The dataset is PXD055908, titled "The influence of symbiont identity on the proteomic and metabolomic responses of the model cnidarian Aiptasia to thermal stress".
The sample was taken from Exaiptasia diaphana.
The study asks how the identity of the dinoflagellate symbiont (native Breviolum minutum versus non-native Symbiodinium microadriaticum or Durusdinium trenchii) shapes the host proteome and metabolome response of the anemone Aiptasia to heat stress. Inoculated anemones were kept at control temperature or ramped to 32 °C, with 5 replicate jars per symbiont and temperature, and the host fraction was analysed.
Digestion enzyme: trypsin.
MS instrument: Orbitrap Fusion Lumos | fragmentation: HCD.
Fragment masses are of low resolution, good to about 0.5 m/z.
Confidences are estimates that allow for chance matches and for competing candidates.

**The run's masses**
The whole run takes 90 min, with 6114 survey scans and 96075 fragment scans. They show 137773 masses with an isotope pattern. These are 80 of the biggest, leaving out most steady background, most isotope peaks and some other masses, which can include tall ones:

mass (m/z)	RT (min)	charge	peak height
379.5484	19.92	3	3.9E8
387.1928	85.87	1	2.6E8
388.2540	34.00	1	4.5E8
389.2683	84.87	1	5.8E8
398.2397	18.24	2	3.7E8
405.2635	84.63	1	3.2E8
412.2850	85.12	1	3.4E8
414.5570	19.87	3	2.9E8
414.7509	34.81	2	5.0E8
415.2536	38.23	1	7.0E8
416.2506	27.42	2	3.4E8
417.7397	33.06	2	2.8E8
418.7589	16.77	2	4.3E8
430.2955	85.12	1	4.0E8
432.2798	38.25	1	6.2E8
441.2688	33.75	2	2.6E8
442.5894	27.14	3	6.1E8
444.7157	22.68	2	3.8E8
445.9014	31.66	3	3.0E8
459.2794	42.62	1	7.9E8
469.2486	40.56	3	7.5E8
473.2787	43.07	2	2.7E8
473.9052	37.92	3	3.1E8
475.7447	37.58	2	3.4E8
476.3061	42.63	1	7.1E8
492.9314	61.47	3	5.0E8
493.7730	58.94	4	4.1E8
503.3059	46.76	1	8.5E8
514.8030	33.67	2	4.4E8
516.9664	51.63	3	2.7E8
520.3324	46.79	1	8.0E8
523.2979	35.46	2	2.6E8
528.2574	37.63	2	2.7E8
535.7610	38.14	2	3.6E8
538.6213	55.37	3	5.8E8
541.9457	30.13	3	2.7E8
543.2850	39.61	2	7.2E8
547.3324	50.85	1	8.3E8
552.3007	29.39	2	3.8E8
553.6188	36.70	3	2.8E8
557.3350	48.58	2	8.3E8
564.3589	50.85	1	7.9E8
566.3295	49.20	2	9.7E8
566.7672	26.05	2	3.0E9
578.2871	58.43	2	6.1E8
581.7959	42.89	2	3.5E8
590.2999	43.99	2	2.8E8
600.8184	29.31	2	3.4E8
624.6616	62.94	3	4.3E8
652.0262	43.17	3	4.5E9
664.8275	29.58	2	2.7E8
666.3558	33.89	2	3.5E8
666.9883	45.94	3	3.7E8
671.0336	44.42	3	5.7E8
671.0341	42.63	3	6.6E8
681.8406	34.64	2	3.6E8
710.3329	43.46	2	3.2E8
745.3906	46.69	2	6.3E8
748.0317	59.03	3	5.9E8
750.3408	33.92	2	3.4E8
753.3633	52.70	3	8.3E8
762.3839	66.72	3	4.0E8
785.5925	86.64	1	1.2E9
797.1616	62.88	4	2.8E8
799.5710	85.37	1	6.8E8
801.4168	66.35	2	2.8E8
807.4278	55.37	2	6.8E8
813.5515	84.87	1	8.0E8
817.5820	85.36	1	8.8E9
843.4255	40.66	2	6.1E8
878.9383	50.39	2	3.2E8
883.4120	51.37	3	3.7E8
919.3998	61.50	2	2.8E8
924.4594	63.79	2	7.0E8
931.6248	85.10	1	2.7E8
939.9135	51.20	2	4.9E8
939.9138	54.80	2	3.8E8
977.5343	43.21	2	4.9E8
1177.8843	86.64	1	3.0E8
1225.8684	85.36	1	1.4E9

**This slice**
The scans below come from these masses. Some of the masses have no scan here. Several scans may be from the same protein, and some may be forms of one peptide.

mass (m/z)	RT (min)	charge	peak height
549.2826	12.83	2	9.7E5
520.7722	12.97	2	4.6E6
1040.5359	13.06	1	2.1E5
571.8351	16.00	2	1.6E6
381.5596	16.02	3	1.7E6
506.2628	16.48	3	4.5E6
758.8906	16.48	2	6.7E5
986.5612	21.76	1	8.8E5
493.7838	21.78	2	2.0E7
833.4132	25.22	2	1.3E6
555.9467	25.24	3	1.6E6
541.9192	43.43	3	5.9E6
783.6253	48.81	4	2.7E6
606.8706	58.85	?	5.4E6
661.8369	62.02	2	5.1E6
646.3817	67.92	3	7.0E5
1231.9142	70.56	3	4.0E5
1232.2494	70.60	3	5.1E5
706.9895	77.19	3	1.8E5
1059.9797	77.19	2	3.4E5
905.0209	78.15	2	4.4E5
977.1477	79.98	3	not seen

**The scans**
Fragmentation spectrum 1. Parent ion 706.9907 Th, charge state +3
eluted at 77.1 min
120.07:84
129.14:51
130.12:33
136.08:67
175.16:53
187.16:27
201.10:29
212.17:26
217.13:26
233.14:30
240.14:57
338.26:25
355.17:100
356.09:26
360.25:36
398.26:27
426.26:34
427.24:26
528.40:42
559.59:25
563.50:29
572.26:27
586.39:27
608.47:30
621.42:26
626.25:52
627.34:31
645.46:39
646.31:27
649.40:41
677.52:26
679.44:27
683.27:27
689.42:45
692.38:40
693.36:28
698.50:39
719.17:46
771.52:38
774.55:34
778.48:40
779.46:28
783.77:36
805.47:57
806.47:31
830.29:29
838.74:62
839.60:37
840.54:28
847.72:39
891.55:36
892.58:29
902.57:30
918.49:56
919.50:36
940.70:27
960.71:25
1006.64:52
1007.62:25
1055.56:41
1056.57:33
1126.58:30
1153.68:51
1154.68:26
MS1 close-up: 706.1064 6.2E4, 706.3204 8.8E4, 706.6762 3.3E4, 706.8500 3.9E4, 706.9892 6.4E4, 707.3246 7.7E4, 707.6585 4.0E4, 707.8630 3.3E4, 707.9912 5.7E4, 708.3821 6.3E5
Best hit: (pyro)-QQDAQEFYAHLLEC(cam)IDR
Confidence in the match: 0.99
Peaks accounted for:
  120.07 immonium F
  136.08 immonium Y
  175.16 y1
  212.17 a2
  240.14 b2
  355.17 b3
  356.09 b3 13C
  426.26 b4
  528.40 y8^2+
  645.46 y10^2+
  683.27 b6
  692.38 y5
  719.17 y11^2+
  783.77 y12^2+
  805.47 y6
  806.47 y6 13C
  830.29 b7
  847.72 y13^2+
  918.49 y7
  919.50 y7 13C
  940.70 y15^2+
  1055.56 y8
  1056.57 y8 13C
  1126.58 y9

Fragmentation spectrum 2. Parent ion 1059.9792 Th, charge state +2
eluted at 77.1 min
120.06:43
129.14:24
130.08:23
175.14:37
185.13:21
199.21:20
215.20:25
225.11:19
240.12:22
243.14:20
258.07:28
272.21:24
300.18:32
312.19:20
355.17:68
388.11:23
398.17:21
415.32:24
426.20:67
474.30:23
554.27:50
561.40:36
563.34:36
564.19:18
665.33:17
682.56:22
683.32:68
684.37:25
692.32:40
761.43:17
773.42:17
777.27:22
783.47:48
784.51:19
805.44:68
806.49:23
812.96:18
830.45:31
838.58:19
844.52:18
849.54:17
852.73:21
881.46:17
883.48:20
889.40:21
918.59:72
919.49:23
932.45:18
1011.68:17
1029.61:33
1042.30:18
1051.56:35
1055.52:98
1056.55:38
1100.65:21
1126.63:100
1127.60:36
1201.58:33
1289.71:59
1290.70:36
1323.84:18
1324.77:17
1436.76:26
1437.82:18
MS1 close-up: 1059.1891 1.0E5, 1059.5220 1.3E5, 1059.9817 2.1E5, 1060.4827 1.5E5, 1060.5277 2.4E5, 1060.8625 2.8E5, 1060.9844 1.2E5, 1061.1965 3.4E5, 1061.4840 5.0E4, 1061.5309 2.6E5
Same neutral mass as scan 1, at another charge and at about the same time. Shared peaks include scan 1's b7, y1, y5, y6, y7, y8, y9 and y12^2+.
Best hit: (pyro)-QQDAQEFYAHLLEC(cam)IDR
Confidence in the match: 0.99
Peaks accounted for:
  120.06 immonium F
  175.14 y1
  240.12 b2
  272.21 y2-H2O
  355.17 b3
  398.17 a4
  426.20 b4
  554.27 b5
  563.34 y4
  564.19 y4 13C
  665.33 b6-H2O
  683.32 b6
  684.37 b6 13C
  692.32 y5
  783.47 y12^2+
  805.44 y6
  806.49 y6 13C
  830.45 b7
  838.58 y13-H2O^2+
  918.59 y7
  919.49 y7 13C
  1055.52 y8
  1056.55 y8 13C
  1126.63 y9
  1127.60 y9 13C
  1201.58 b10
  1289.71 y10
  1290.70 y10 13C
  1436.76 y11
  1437.82 y11 13C

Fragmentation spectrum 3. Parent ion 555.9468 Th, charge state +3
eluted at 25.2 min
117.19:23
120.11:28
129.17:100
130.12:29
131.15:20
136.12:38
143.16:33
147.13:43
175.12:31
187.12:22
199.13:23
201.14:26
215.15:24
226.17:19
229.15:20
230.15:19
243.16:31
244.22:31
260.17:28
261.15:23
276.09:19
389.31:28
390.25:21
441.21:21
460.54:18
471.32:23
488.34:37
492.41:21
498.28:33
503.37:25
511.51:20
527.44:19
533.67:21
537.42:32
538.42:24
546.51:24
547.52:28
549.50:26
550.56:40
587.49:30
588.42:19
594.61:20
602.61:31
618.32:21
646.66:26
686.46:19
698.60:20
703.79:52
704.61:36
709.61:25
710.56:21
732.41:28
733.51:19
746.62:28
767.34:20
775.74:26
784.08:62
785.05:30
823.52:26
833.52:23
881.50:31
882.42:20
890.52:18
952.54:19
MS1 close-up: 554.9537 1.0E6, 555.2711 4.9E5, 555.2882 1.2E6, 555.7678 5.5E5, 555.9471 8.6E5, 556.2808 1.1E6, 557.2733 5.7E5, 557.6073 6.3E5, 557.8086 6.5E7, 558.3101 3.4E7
Best hit: VC(cam)DGTDKGFVVVNQK
Confidence in the match: 0.99
Peaks accounted for:
  120.11 immonium F
  129.17 y1-H2O
  147.13 y1
  260.17 b2
  389.31 y3
  471.32 y4-NH3
  488.34 y4
  587.49 y5
  646.66 y12^2+
  686.46 y6
  703.79 y13^2+
  784.08 y14^2+
  833.52 y7
  890.52 y8

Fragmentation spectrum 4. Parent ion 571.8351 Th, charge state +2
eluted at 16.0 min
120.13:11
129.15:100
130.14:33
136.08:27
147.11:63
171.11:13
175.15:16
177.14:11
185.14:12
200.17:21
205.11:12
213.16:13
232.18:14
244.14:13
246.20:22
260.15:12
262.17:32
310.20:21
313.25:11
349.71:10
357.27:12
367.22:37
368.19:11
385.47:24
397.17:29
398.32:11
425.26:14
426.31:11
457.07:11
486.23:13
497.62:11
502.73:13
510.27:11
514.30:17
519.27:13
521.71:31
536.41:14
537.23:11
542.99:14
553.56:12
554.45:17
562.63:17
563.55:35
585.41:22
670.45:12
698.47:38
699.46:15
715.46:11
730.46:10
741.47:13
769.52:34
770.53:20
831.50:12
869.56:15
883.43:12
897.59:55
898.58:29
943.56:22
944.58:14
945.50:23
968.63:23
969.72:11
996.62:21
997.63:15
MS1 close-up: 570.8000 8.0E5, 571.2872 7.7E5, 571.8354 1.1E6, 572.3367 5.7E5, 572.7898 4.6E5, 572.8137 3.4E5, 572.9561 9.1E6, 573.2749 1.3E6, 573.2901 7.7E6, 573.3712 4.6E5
Best hit: RGVGSGALAQVK
Confidence in the match: 0.99
Peaks accounted for:
  129.15 a1
  147.11 y1
  246.20 y2
  313.25 b3
  357.27 y3-NH3
  514.30 b6
  585.41 b7
  698.47 b8
  699.46 b8 13C
  769.52 b9
  770.53 b9 13C
  869.56 a10
  897.59 b10
  898.58 b10 13C
  968.63 y11-H2O or a11
  996.62 b11
  997.63 b11 13C

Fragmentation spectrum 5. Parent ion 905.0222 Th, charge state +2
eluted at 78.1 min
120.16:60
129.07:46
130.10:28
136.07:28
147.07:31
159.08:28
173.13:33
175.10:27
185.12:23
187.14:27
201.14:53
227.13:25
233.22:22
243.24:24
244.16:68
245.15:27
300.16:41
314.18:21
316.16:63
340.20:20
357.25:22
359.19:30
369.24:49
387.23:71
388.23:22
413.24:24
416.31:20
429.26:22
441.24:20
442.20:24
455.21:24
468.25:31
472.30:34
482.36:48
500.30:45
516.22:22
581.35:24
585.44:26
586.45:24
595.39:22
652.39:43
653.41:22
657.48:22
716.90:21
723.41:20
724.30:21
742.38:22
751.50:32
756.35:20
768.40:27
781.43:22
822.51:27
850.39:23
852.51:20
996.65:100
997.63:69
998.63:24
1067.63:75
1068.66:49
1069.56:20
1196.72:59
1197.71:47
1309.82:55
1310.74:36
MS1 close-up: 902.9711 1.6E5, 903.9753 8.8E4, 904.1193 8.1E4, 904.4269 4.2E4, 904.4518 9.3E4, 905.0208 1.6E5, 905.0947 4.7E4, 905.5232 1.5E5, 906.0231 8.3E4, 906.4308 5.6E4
Best hit: SLDALLEAPIEQLAVVK
Confidence in the match: 0.99
Peaks accounted for:
  129.07 y1-H2O
  147.07 y1
  173.13 a2
  201.14 b2
  316.16 b3
  359.19 a4
  369.24 b4-H2O
  387.23 b4
  388.23 b4 13C
  416.31 y4
  472.30 a5
  482.36 b5-H2O
  500.30 b5
  585.44 a6
  595.39 b6-H2O
  657.48 y6
  742.38 b7
  768.40 y7-H2O
  996.65 y9
  997.63 y9 13C
  1067.63 y10
  1068.66 y10 13C
  1196.72 y11
  1197.71 y11 13C
  1309.82 y12
  1310.74 y12 13C

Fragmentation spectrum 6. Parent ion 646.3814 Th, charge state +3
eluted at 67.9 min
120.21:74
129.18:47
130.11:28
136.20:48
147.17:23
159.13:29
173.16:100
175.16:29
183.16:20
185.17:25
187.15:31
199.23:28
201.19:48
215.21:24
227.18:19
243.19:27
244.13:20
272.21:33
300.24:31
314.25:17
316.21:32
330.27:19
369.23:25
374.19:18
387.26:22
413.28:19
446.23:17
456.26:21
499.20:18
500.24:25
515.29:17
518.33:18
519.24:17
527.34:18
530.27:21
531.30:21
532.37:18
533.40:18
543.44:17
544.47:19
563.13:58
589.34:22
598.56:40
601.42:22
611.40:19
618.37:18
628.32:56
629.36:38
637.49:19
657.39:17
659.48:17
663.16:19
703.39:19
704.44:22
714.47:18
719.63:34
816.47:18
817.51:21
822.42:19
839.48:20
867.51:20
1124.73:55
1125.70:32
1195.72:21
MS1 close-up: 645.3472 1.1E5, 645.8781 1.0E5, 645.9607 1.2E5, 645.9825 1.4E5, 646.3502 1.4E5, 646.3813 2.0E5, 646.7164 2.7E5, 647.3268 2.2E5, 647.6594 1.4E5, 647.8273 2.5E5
Relative to scan 5, this peptide measures about 128.09 Da heavier. Shared peaks include scan 5's b2, b3, b4, b5 and y1. Shifted by that mass: scan 5's y4 to 544.47 (y5 here), y9 to 1124.73 (y10 here), y10 to 1195.72 (y11 here).
Best hit: SLDALLEAPIEQLAVVKK
Confidence in the match: 0.99
Peaks accounted for:
  129.18 y1-H2O
  147.17 y1
  173.16 a2
  183.16 b2-H2O
  201.19 b2
  316.21 b3
  369.23 b4-H2O
  374.19 y3
  387.26 b4
  500.24 b5
  527.34 y5-NH3
  544.47 y5
  563.13 y10^2+
  598.56 y11^2+
  657.39 y6
  663.16 y12^2+
  714.47 a7
  719.63 y13^2+
  1124.73 y10
  1125.70 y10 13C
  1195.72 y11

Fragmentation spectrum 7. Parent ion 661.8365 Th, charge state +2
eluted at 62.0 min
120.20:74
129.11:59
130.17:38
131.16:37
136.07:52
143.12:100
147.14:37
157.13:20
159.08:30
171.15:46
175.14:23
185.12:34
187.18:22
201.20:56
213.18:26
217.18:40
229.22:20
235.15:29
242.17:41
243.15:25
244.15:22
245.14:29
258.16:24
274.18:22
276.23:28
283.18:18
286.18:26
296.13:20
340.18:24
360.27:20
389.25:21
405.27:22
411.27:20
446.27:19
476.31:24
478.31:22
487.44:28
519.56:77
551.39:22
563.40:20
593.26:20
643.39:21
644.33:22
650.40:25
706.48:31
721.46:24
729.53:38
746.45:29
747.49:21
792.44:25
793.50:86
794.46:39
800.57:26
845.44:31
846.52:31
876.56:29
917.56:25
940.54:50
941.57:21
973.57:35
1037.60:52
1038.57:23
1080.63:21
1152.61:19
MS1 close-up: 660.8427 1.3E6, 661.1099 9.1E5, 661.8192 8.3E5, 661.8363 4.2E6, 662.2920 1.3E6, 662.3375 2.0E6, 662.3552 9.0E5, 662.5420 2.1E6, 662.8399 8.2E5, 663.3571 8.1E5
Best hit: GIDPFSLDM(ox)LAK
Confidence in the match: 0.99
Peaks accounted for:
  120.20 immonium F
  129.11 y1-H2O
  143.12 a2
  147.14 y1
  171.15 b2
  201.20 y2-NH3
  258.16 a3
  286.18 b3
  478.31 y4
  519.56 y9^2+
  593.26 y5
  706.48 y6
  793.50 y7
  794.46 y7 13C
  845.44 b8
  940.54 y8
  941.57 y8 13C
  1037.60 y9
  1038.57 y9 13C
  1152.61 y10

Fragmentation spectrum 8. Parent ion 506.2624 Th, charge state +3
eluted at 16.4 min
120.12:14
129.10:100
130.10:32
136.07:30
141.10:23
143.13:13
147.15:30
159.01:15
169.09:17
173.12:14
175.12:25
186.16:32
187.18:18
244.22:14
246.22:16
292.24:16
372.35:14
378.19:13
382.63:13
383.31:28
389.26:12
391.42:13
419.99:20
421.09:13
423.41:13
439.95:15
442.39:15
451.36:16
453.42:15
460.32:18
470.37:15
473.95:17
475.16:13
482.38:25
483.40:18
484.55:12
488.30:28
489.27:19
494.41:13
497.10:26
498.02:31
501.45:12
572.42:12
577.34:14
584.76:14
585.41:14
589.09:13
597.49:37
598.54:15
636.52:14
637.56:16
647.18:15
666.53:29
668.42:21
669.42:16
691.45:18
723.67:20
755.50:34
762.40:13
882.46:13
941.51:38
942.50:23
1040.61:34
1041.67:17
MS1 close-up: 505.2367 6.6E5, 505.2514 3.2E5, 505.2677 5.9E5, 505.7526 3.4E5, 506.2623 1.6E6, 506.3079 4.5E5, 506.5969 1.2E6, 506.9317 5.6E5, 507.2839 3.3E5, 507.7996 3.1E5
Best hit: ANYKVGESADVHVK
Confidence in the match: 0.99
Peaks accounted for:
  129.10 y1-H2O
  136.07 immonium Y
  147.15 y1
  169.09 b2-NH3
  186.16 b2
  246.22 y2
  378.19 y7^2+
  383.31 y3
  460.32 b4-NH3
  482.38 y4
  597.49 y5
  598.54 y5 13C
  636.52 b12^2+
  666.53 y12^2+
  668.42 y6
  723.67 y13^2+
  755.50 y7
  762.40 b7
  941.51 y9
  942.50 y9 13C
  1040.61 y10
  1041.67 y10 13C

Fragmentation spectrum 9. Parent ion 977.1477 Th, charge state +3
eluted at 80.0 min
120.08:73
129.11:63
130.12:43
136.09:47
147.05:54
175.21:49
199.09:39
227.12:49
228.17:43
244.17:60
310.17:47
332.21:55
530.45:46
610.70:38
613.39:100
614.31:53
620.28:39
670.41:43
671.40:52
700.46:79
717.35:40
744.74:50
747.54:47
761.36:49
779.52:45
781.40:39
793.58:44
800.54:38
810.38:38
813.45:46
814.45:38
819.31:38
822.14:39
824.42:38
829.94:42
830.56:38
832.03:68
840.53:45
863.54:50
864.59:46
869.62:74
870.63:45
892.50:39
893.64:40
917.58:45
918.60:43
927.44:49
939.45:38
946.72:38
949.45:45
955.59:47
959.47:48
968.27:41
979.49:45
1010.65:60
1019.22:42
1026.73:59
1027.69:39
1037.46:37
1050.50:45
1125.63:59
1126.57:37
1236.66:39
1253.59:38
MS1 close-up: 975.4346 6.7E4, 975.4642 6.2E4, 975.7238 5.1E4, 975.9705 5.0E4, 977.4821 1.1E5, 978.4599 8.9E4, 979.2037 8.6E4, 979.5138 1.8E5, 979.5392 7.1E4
Best hit: ISLSAC(cam)LEAFASPETVQDFYSPAINAK
Confidence in the match: 0.90
Peaks accounted for:
  120.08 immonium F
  136.09 immonium Y
  147.05 y1
  332.21 y3
  613.39 y6
  614.31 y6 13C
  700.46 y7
  840.53 y15^2+
  863.54 y8
  1010.65 y9
  1125.63 y10
  1126.57 y10 13C
  1253.59 y11

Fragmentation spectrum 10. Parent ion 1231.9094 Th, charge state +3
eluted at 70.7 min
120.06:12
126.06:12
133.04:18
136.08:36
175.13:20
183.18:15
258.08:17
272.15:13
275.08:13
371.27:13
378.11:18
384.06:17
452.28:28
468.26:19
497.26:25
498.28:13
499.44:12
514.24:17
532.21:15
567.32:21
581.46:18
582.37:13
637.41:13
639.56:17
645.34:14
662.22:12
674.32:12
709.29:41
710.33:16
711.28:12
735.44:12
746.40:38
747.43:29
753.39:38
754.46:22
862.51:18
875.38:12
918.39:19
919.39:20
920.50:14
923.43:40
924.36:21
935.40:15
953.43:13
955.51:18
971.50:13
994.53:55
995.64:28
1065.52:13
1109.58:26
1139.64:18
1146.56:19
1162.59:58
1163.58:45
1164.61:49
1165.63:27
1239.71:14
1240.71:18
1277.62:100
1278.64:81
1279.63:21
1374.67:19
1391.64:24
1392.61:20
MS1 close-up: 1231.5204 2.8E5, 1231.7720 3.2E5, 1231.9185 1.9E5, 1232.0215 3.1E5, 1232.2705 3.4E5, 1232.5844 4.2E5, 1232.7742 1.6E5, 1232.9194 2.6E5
Best hit: LQQEYADSQTPVGVDLSTGEALNPADAGIWDNYR
Confidence in the match: 0.90
Peaks accounted for:
  136.08 immonium Y
  175.13 y1
  452.28 y3
  567.32 y4
  639.56 y11^2+
  645.34 b5-NH3
  709.29 b13^2+
  735.44 y5-H2O
  753.39 y5
  754.46 y5 13C
  918.39 b8-NH3
  923.43 y7
  924.36 y7 13C
  935.40 b8
  994.53 y8
  1109.58 y9
  1146.56 b10-H2O
  1162.59 y10-H2O
  1163.58 y10-H2O 13C
  1164.61 b10
  1165.63 b10 13C
  1277.62 y11
  1278.64 y11 13C
  1374.67 y12-NH3
  1391.64 y12
  1392.61 y12 13C

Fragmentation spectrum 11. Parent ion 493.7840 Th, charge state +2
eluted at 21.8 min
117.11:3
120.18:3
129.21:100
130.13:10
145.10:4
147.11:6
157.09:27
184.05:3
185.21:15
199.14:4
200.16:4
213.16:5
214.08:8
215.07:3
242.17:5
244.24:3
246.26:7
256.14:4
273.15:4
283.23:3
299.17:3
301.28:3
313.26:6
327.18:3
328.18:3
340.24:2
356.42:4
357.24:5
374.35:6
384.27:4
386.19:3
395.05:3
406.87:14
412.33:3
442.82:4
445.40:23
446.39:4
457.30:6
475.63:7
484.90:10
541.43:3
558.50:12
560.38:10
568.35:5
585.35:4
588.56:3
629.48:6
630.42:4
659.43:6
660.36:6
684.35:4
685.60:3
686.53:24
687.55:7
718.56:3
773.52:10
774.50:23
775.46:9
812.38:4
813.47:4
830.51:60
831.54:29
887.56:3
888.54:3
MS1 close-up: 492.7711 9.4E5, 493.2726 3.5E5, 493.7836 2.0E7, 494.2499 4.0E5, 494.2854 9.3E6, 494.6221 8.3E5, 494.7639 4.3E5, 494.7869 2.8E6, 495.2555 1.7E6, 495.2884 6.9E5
Relative to scan 4, this peptide measures about 156.10 Da lighter. Shared peaks include scan 4's y1 and y2. Shifted by that mass: scan 4's b3 to 157.09 (b2 here).
Best hit: GVGSGALAQVK
Confidence in the match: 0.99
Peaks accounted for:
  129.21 a2
  147.11 y1
  157.09 b2
  246.26 y2
  273.15 a4
  283.23 b4-H2O
  301.28 b4
  340.24 b5-H2O
  357.24 y3-NH3
  374.35 y3
  406.87 y9-H2O^2+
  445.40 y4
  446.39 y4 13C
  484.90 precursor-H2O^2+
  541.43 y5-NH3
  558.50 y5
  629.48 y6
  686.53 y7
  687.55 y7 13C
  773.52 y8
  830.51 y9
  831.54 y9 13C

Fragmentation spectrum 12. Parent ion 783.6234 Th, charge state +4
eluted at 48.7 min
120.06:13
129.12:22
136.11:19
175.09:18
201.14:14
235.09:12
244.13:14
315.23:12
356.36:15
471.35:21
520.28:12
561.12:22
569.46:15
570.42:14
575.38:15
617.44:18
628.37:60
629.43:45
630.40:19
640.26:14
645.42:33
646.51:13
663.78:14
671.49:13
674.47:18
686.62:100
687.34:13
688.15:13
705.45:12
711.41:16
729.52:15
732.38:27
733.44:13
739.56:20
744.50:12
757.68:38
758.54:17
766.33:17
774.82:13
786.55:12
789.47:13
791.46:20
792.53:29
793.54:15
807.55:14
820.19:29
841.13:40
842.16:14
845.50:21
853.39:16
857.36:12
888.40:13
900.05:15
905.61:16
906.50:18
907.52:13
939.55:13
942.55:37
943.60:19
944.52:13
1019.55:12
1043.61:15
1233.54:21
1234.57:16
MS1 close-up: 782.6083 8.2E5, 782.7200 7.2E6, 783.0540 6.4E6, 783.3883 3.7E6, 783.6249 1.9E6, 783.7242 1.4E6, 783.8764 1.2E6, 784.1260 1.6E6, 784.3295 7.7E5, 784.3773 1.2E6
Best hit: unknown

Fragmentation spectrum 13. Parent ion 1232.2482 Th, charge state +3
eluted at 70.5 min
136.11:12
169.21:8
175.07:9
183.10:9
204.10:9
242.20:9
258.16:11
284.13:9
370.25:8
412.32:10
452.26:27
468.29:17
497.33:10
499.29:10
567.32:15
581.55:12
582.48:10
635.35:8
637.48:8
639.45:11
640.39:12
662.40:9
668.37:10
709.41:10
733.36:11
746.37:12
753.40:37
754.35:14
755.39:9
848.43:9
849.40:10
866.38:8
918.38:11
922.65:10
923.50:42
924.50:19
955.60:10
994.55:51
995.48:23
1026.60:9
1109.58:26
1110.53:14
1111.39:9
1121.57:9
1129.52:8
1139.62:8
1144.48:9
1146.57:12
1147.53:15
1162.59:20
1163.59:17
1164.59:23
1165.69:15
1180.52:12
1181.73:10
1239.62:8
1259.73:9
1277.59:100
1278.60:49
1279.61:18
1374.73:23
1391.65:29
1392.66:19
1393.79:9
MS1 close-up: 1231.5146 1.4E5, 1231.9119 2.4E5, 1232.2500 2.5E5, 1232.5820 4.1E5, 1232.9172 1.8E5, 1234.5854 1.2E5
Best hit: LQQEYADSQTPVGVDLSTGEALNPADAGIWDNYR picked at isotope +1
Confidence in the match: 0.98
Peaks accounted for:
  136.11 immonium Y
  175.07 y1
  242.20 b2
  370.25 b3
  452.26 y3
  499.29 b4
  567.32 y4
  639.45 y11^2+
  662.40 b5
  733.36 b6
  753.40 y5
  754.35 y5 13C
  848.43 b7
  849.40 y6-NH3
  866.38 y6
  923.50 y7
  924.50 y7 13C
  994.55 y8
  1109.58 y9
  1110.53 y9 13C
  1146.57 b10-H2O
  1147.53 b10-NH3
  1162.59 y10-H2O
  1164.59 b10
  1165.69 b10 13C
  1180.52 y10
  1277.59 y11
  1278.60 y11 13C
  1391.65 y12
  1392.66 y12 13C

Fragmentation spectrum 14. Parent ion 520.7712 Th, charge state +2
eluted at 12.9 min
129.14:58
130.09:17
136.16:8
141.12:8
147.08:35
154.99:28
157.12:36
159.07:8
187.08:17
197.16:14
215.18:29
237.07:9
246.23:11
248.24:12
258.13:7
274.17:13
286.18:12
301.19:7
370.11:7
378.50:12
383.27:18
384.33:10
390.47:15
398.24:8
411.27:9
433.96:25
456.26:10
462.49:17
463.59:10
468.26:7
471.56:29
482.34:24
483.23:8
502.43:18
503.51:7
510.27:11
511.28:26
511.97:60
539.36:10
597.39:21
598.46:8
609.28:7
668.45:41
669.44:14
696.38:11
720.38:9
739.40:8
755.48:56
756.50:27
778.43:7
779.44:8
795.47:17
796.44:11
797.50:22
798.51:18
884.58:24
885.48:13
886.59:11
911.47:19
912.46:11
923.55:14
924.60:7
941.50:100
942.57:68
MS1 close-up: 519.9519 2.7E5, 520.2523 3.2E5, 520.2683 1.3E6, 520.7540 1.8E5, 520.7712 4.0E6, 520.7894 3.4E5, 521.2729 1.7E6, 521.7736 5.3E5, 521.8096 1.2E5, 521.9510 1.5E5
Relative to scan 8, this peptide measures about 476.24 Da lighter. Shared peaks include scan 8's y1, y2, y3, y4, y5, y6, y7 and y9. Shifted by that mass: that scan's b7 to 286.18 (b3 here).
Best hit: VGESADVHVK
Confidence in the match: 0.99
Peaks accounted for:
  129.14 a2
  147.08 y1
  157.12 b2
  246.23 y2
  258.13 a3
  286.18 b3
  383.27 y3
  482.34 y4
  483.23 y4 13C
  511.97 precursor-H2O^2+
  597.39 y5
  598.46 y5 13C
  668.45 y6
  669.44 y6 13C
  755.48 y7
  756.50 y7 13C
  778.43 b8-NH3
  795.47 b8
  796.44 b8 13C
  884.58 y8
  885.48 y8 13C
  941.50 y9
  942.57 y9 13C

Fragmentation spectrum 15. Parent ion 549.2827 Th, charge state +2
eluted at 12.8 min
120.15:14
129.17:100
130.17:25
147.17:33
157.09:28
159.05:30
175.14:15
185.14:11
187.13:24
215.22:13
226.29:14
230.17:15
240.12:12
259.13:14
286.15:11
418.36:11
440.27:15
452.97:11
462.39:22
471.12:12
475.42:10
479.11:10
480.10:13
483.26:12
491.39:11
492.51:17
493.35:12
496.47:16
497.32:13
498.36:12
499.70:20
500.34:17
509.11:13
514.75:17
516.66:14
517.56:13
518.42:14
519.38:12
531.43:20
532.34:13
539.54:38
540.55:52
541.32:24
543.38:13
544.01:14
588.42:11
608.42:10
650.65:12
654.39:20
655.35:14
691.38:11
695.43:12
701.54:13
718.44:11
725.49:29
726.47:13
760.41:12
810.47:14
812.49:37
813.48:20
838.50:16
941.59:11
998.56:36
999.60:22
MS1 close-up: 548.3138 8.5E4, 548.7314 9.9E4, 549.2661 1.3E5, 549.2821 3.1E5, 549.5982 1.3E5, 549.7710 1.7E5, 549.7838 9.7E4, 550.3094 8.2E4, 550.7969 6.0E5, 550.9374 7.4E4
Relative to scan 14, this peptide measures about 57.02 Da heavier. The peaks in common include scan 14's b2, b3 and y1. Shifted by that mass: that scan's y3 to 440.27, y5 to 654.39, y6 to 725.49, y7 to 812.49, y8 to 941.59.
Best hit: VGESADVH(cam)VK
Confidence in the match: 0.75
Peaks accounted for:
  129.17 a2
  147.17 y1
  157.09 b2
  286.15 b3
  440.27 y3
  540.55 precursor-H2O^2+
  654.39 y5
  725.49 y6
  726.47 y6 13C
  812.49 y7
  813.48 y7 13C
  941.59 y8
  998.56 y9
  999.60 y9 13C

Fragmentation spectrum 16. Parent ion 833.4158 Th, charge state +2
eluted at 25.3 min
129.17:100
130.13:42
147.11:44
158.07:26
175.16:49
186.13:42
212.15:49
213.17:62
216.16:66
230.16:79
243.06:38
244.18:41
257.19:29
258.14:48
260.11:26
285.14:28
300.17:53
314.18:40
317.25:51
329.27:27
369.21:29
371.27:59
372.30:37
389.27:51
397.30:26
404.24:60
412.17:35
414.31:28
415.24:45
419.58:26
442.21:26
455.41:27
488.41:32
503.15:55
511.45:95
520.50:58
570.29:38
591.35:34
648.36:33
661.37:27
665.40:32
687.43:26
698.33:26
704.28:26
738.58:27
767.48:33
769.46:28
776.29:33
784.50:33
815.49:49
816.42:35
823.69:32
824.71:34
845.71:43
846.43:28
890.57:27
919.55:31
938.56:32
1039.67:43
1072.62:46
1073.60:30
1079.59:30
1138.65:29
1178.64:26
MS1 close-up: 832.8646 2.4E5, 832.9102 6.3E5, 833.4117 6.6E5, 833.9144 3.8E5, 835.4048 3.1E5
Same neutral mass as scan 3, in a different charge state and at about the same time. Shared peaks include scan 3's b2, y1, y3, y4, y8 and y13^2+.
Best hit: VC(cam)DGTDKGFVVVNQK
Confidence in the match: 0.99
Peaks accounted for:
  129.17 y1-H2O
  147.11 y1
  257.19 y2-H2O
  260.11 b2
  371.27 y3-H2O
  389.27 y3
  414.31 b4-H2O
  488.41 y4
  648.36 b6
  704.28 y13^2+
  776.29 b7
  824.71 precursor-H2O^2+
  890.57 y8
  1079.59 b10
  1178.64 b11

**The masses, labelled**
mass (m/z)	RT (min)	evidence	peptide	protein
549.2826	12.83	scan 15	VGESADVH(cam)VK (uncertain)	H15 domain-containing protein (A0A913XQP4), if the peptide is right
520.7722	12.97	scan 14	VGESADVHVK	H15 domain-containing protein (A0A913XQP4)
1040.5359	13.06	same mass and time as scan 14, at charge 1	VGESADVHVK	H15 domain-containing protein (A0A913XQP4)
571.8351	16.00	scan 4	RGVGSGALAQVK	H15 domain-containing protein (A0A913XQP4)
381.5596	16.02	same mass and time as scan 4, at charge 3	RGVGSGALAQVK	H15 domain-containing protein (A0A913XQP4)
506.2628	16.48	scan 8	ANYKVGESADVHVK	H15 domain-containing protein (A0A913XQP4)
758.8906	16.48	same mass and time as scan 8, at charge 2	ANYKVGESADVHVK	H15 domain-containing protein (A0A913XQP4)
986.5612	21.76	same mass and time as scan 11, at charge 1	GVGSGALAQVK	H15 domain-containing protein (A0A913XQP4)
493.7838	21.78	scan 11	GVGSGALAQVK	H15 domain-containing protein (A0A913XQP4)
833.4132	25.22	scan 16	VC(cam)DGTDKGFVVVNQK	Chaperonin (A0A913X6G3)
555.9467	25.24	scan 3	VC(cam)DGTDKGFVVVNQK	Chaperonin (A0A913X6G3)
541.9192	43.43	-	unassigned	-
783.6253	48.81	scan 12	unassigned	-
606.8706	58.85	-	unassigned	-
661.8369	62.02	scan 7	GIDPFSLDM(ox)LAK	Chaperonin (A0A913X6G3)
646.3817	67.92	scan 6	SLDALLEAPIEQLAVVKK	FAD-dependent oxidoreductase domain-containing protein 2 (A0A913XA08)
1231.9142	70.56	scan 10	LQQEYADSQTPVGVDLSTGEALNPADAGIWDNYR	Chaperonin (A0A913X6G3)
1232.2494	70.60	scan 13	LQQEYADSQTPVGVDLSTGEALNPADAGIWDNYR picked at isotope +1	Chaperonin (A0A913X6G3)
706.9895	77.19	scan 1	(pyro)-QQDAQEFYAHLLEC(cam)IDR	Ubiquitin carboxyl-terminal hydrolase (A0A913YNH3)
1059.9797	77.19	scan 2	(pyro)-QQDAQEFYAHLLEC(cam)IDR	Ubiquitin carboxyl-terminal hydrolase (A0A913YNH3)
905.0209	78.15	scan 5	SLDALLEAPIEQLAVVK	FAD-dependent oxidoreductase domain-containing protein 2 (A0A913XA08)
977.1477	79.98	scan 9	ISLSAC(cam)LEAFASPETVQDFYSPAINAK	Ubiquitin carboxyl-terminal hydrolase (A0A913YNH3)

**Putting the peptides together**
- Scans 1, 2 and 9: 2 peptides of Ubiquitin carboxyl-terminal hydrolase (A0A913YNH3). These scans cover residues 446-462 and 545-571 of its 828 residues.
- Scans 3, 7, 10, 13 and 16: 3 peptides of Chaperonin (A0A913X6G3). These scans cover residues 281-307 and 466-499 of its 531 residues.
- Scans 4, 8, 11 and 14: 4 peptides of H15 domain-containing protein (A0A913XQP4). These scans cover residues 52-65 and 70-81 of its 190 residues. Scan 15 may belong here too.
- Scans 5 and 6: 2 peptides of FAD-dependent oxidoreductase domain-containing protein 2 (A0A913XA08). These scans cover residues 268-285 of its 628 residues.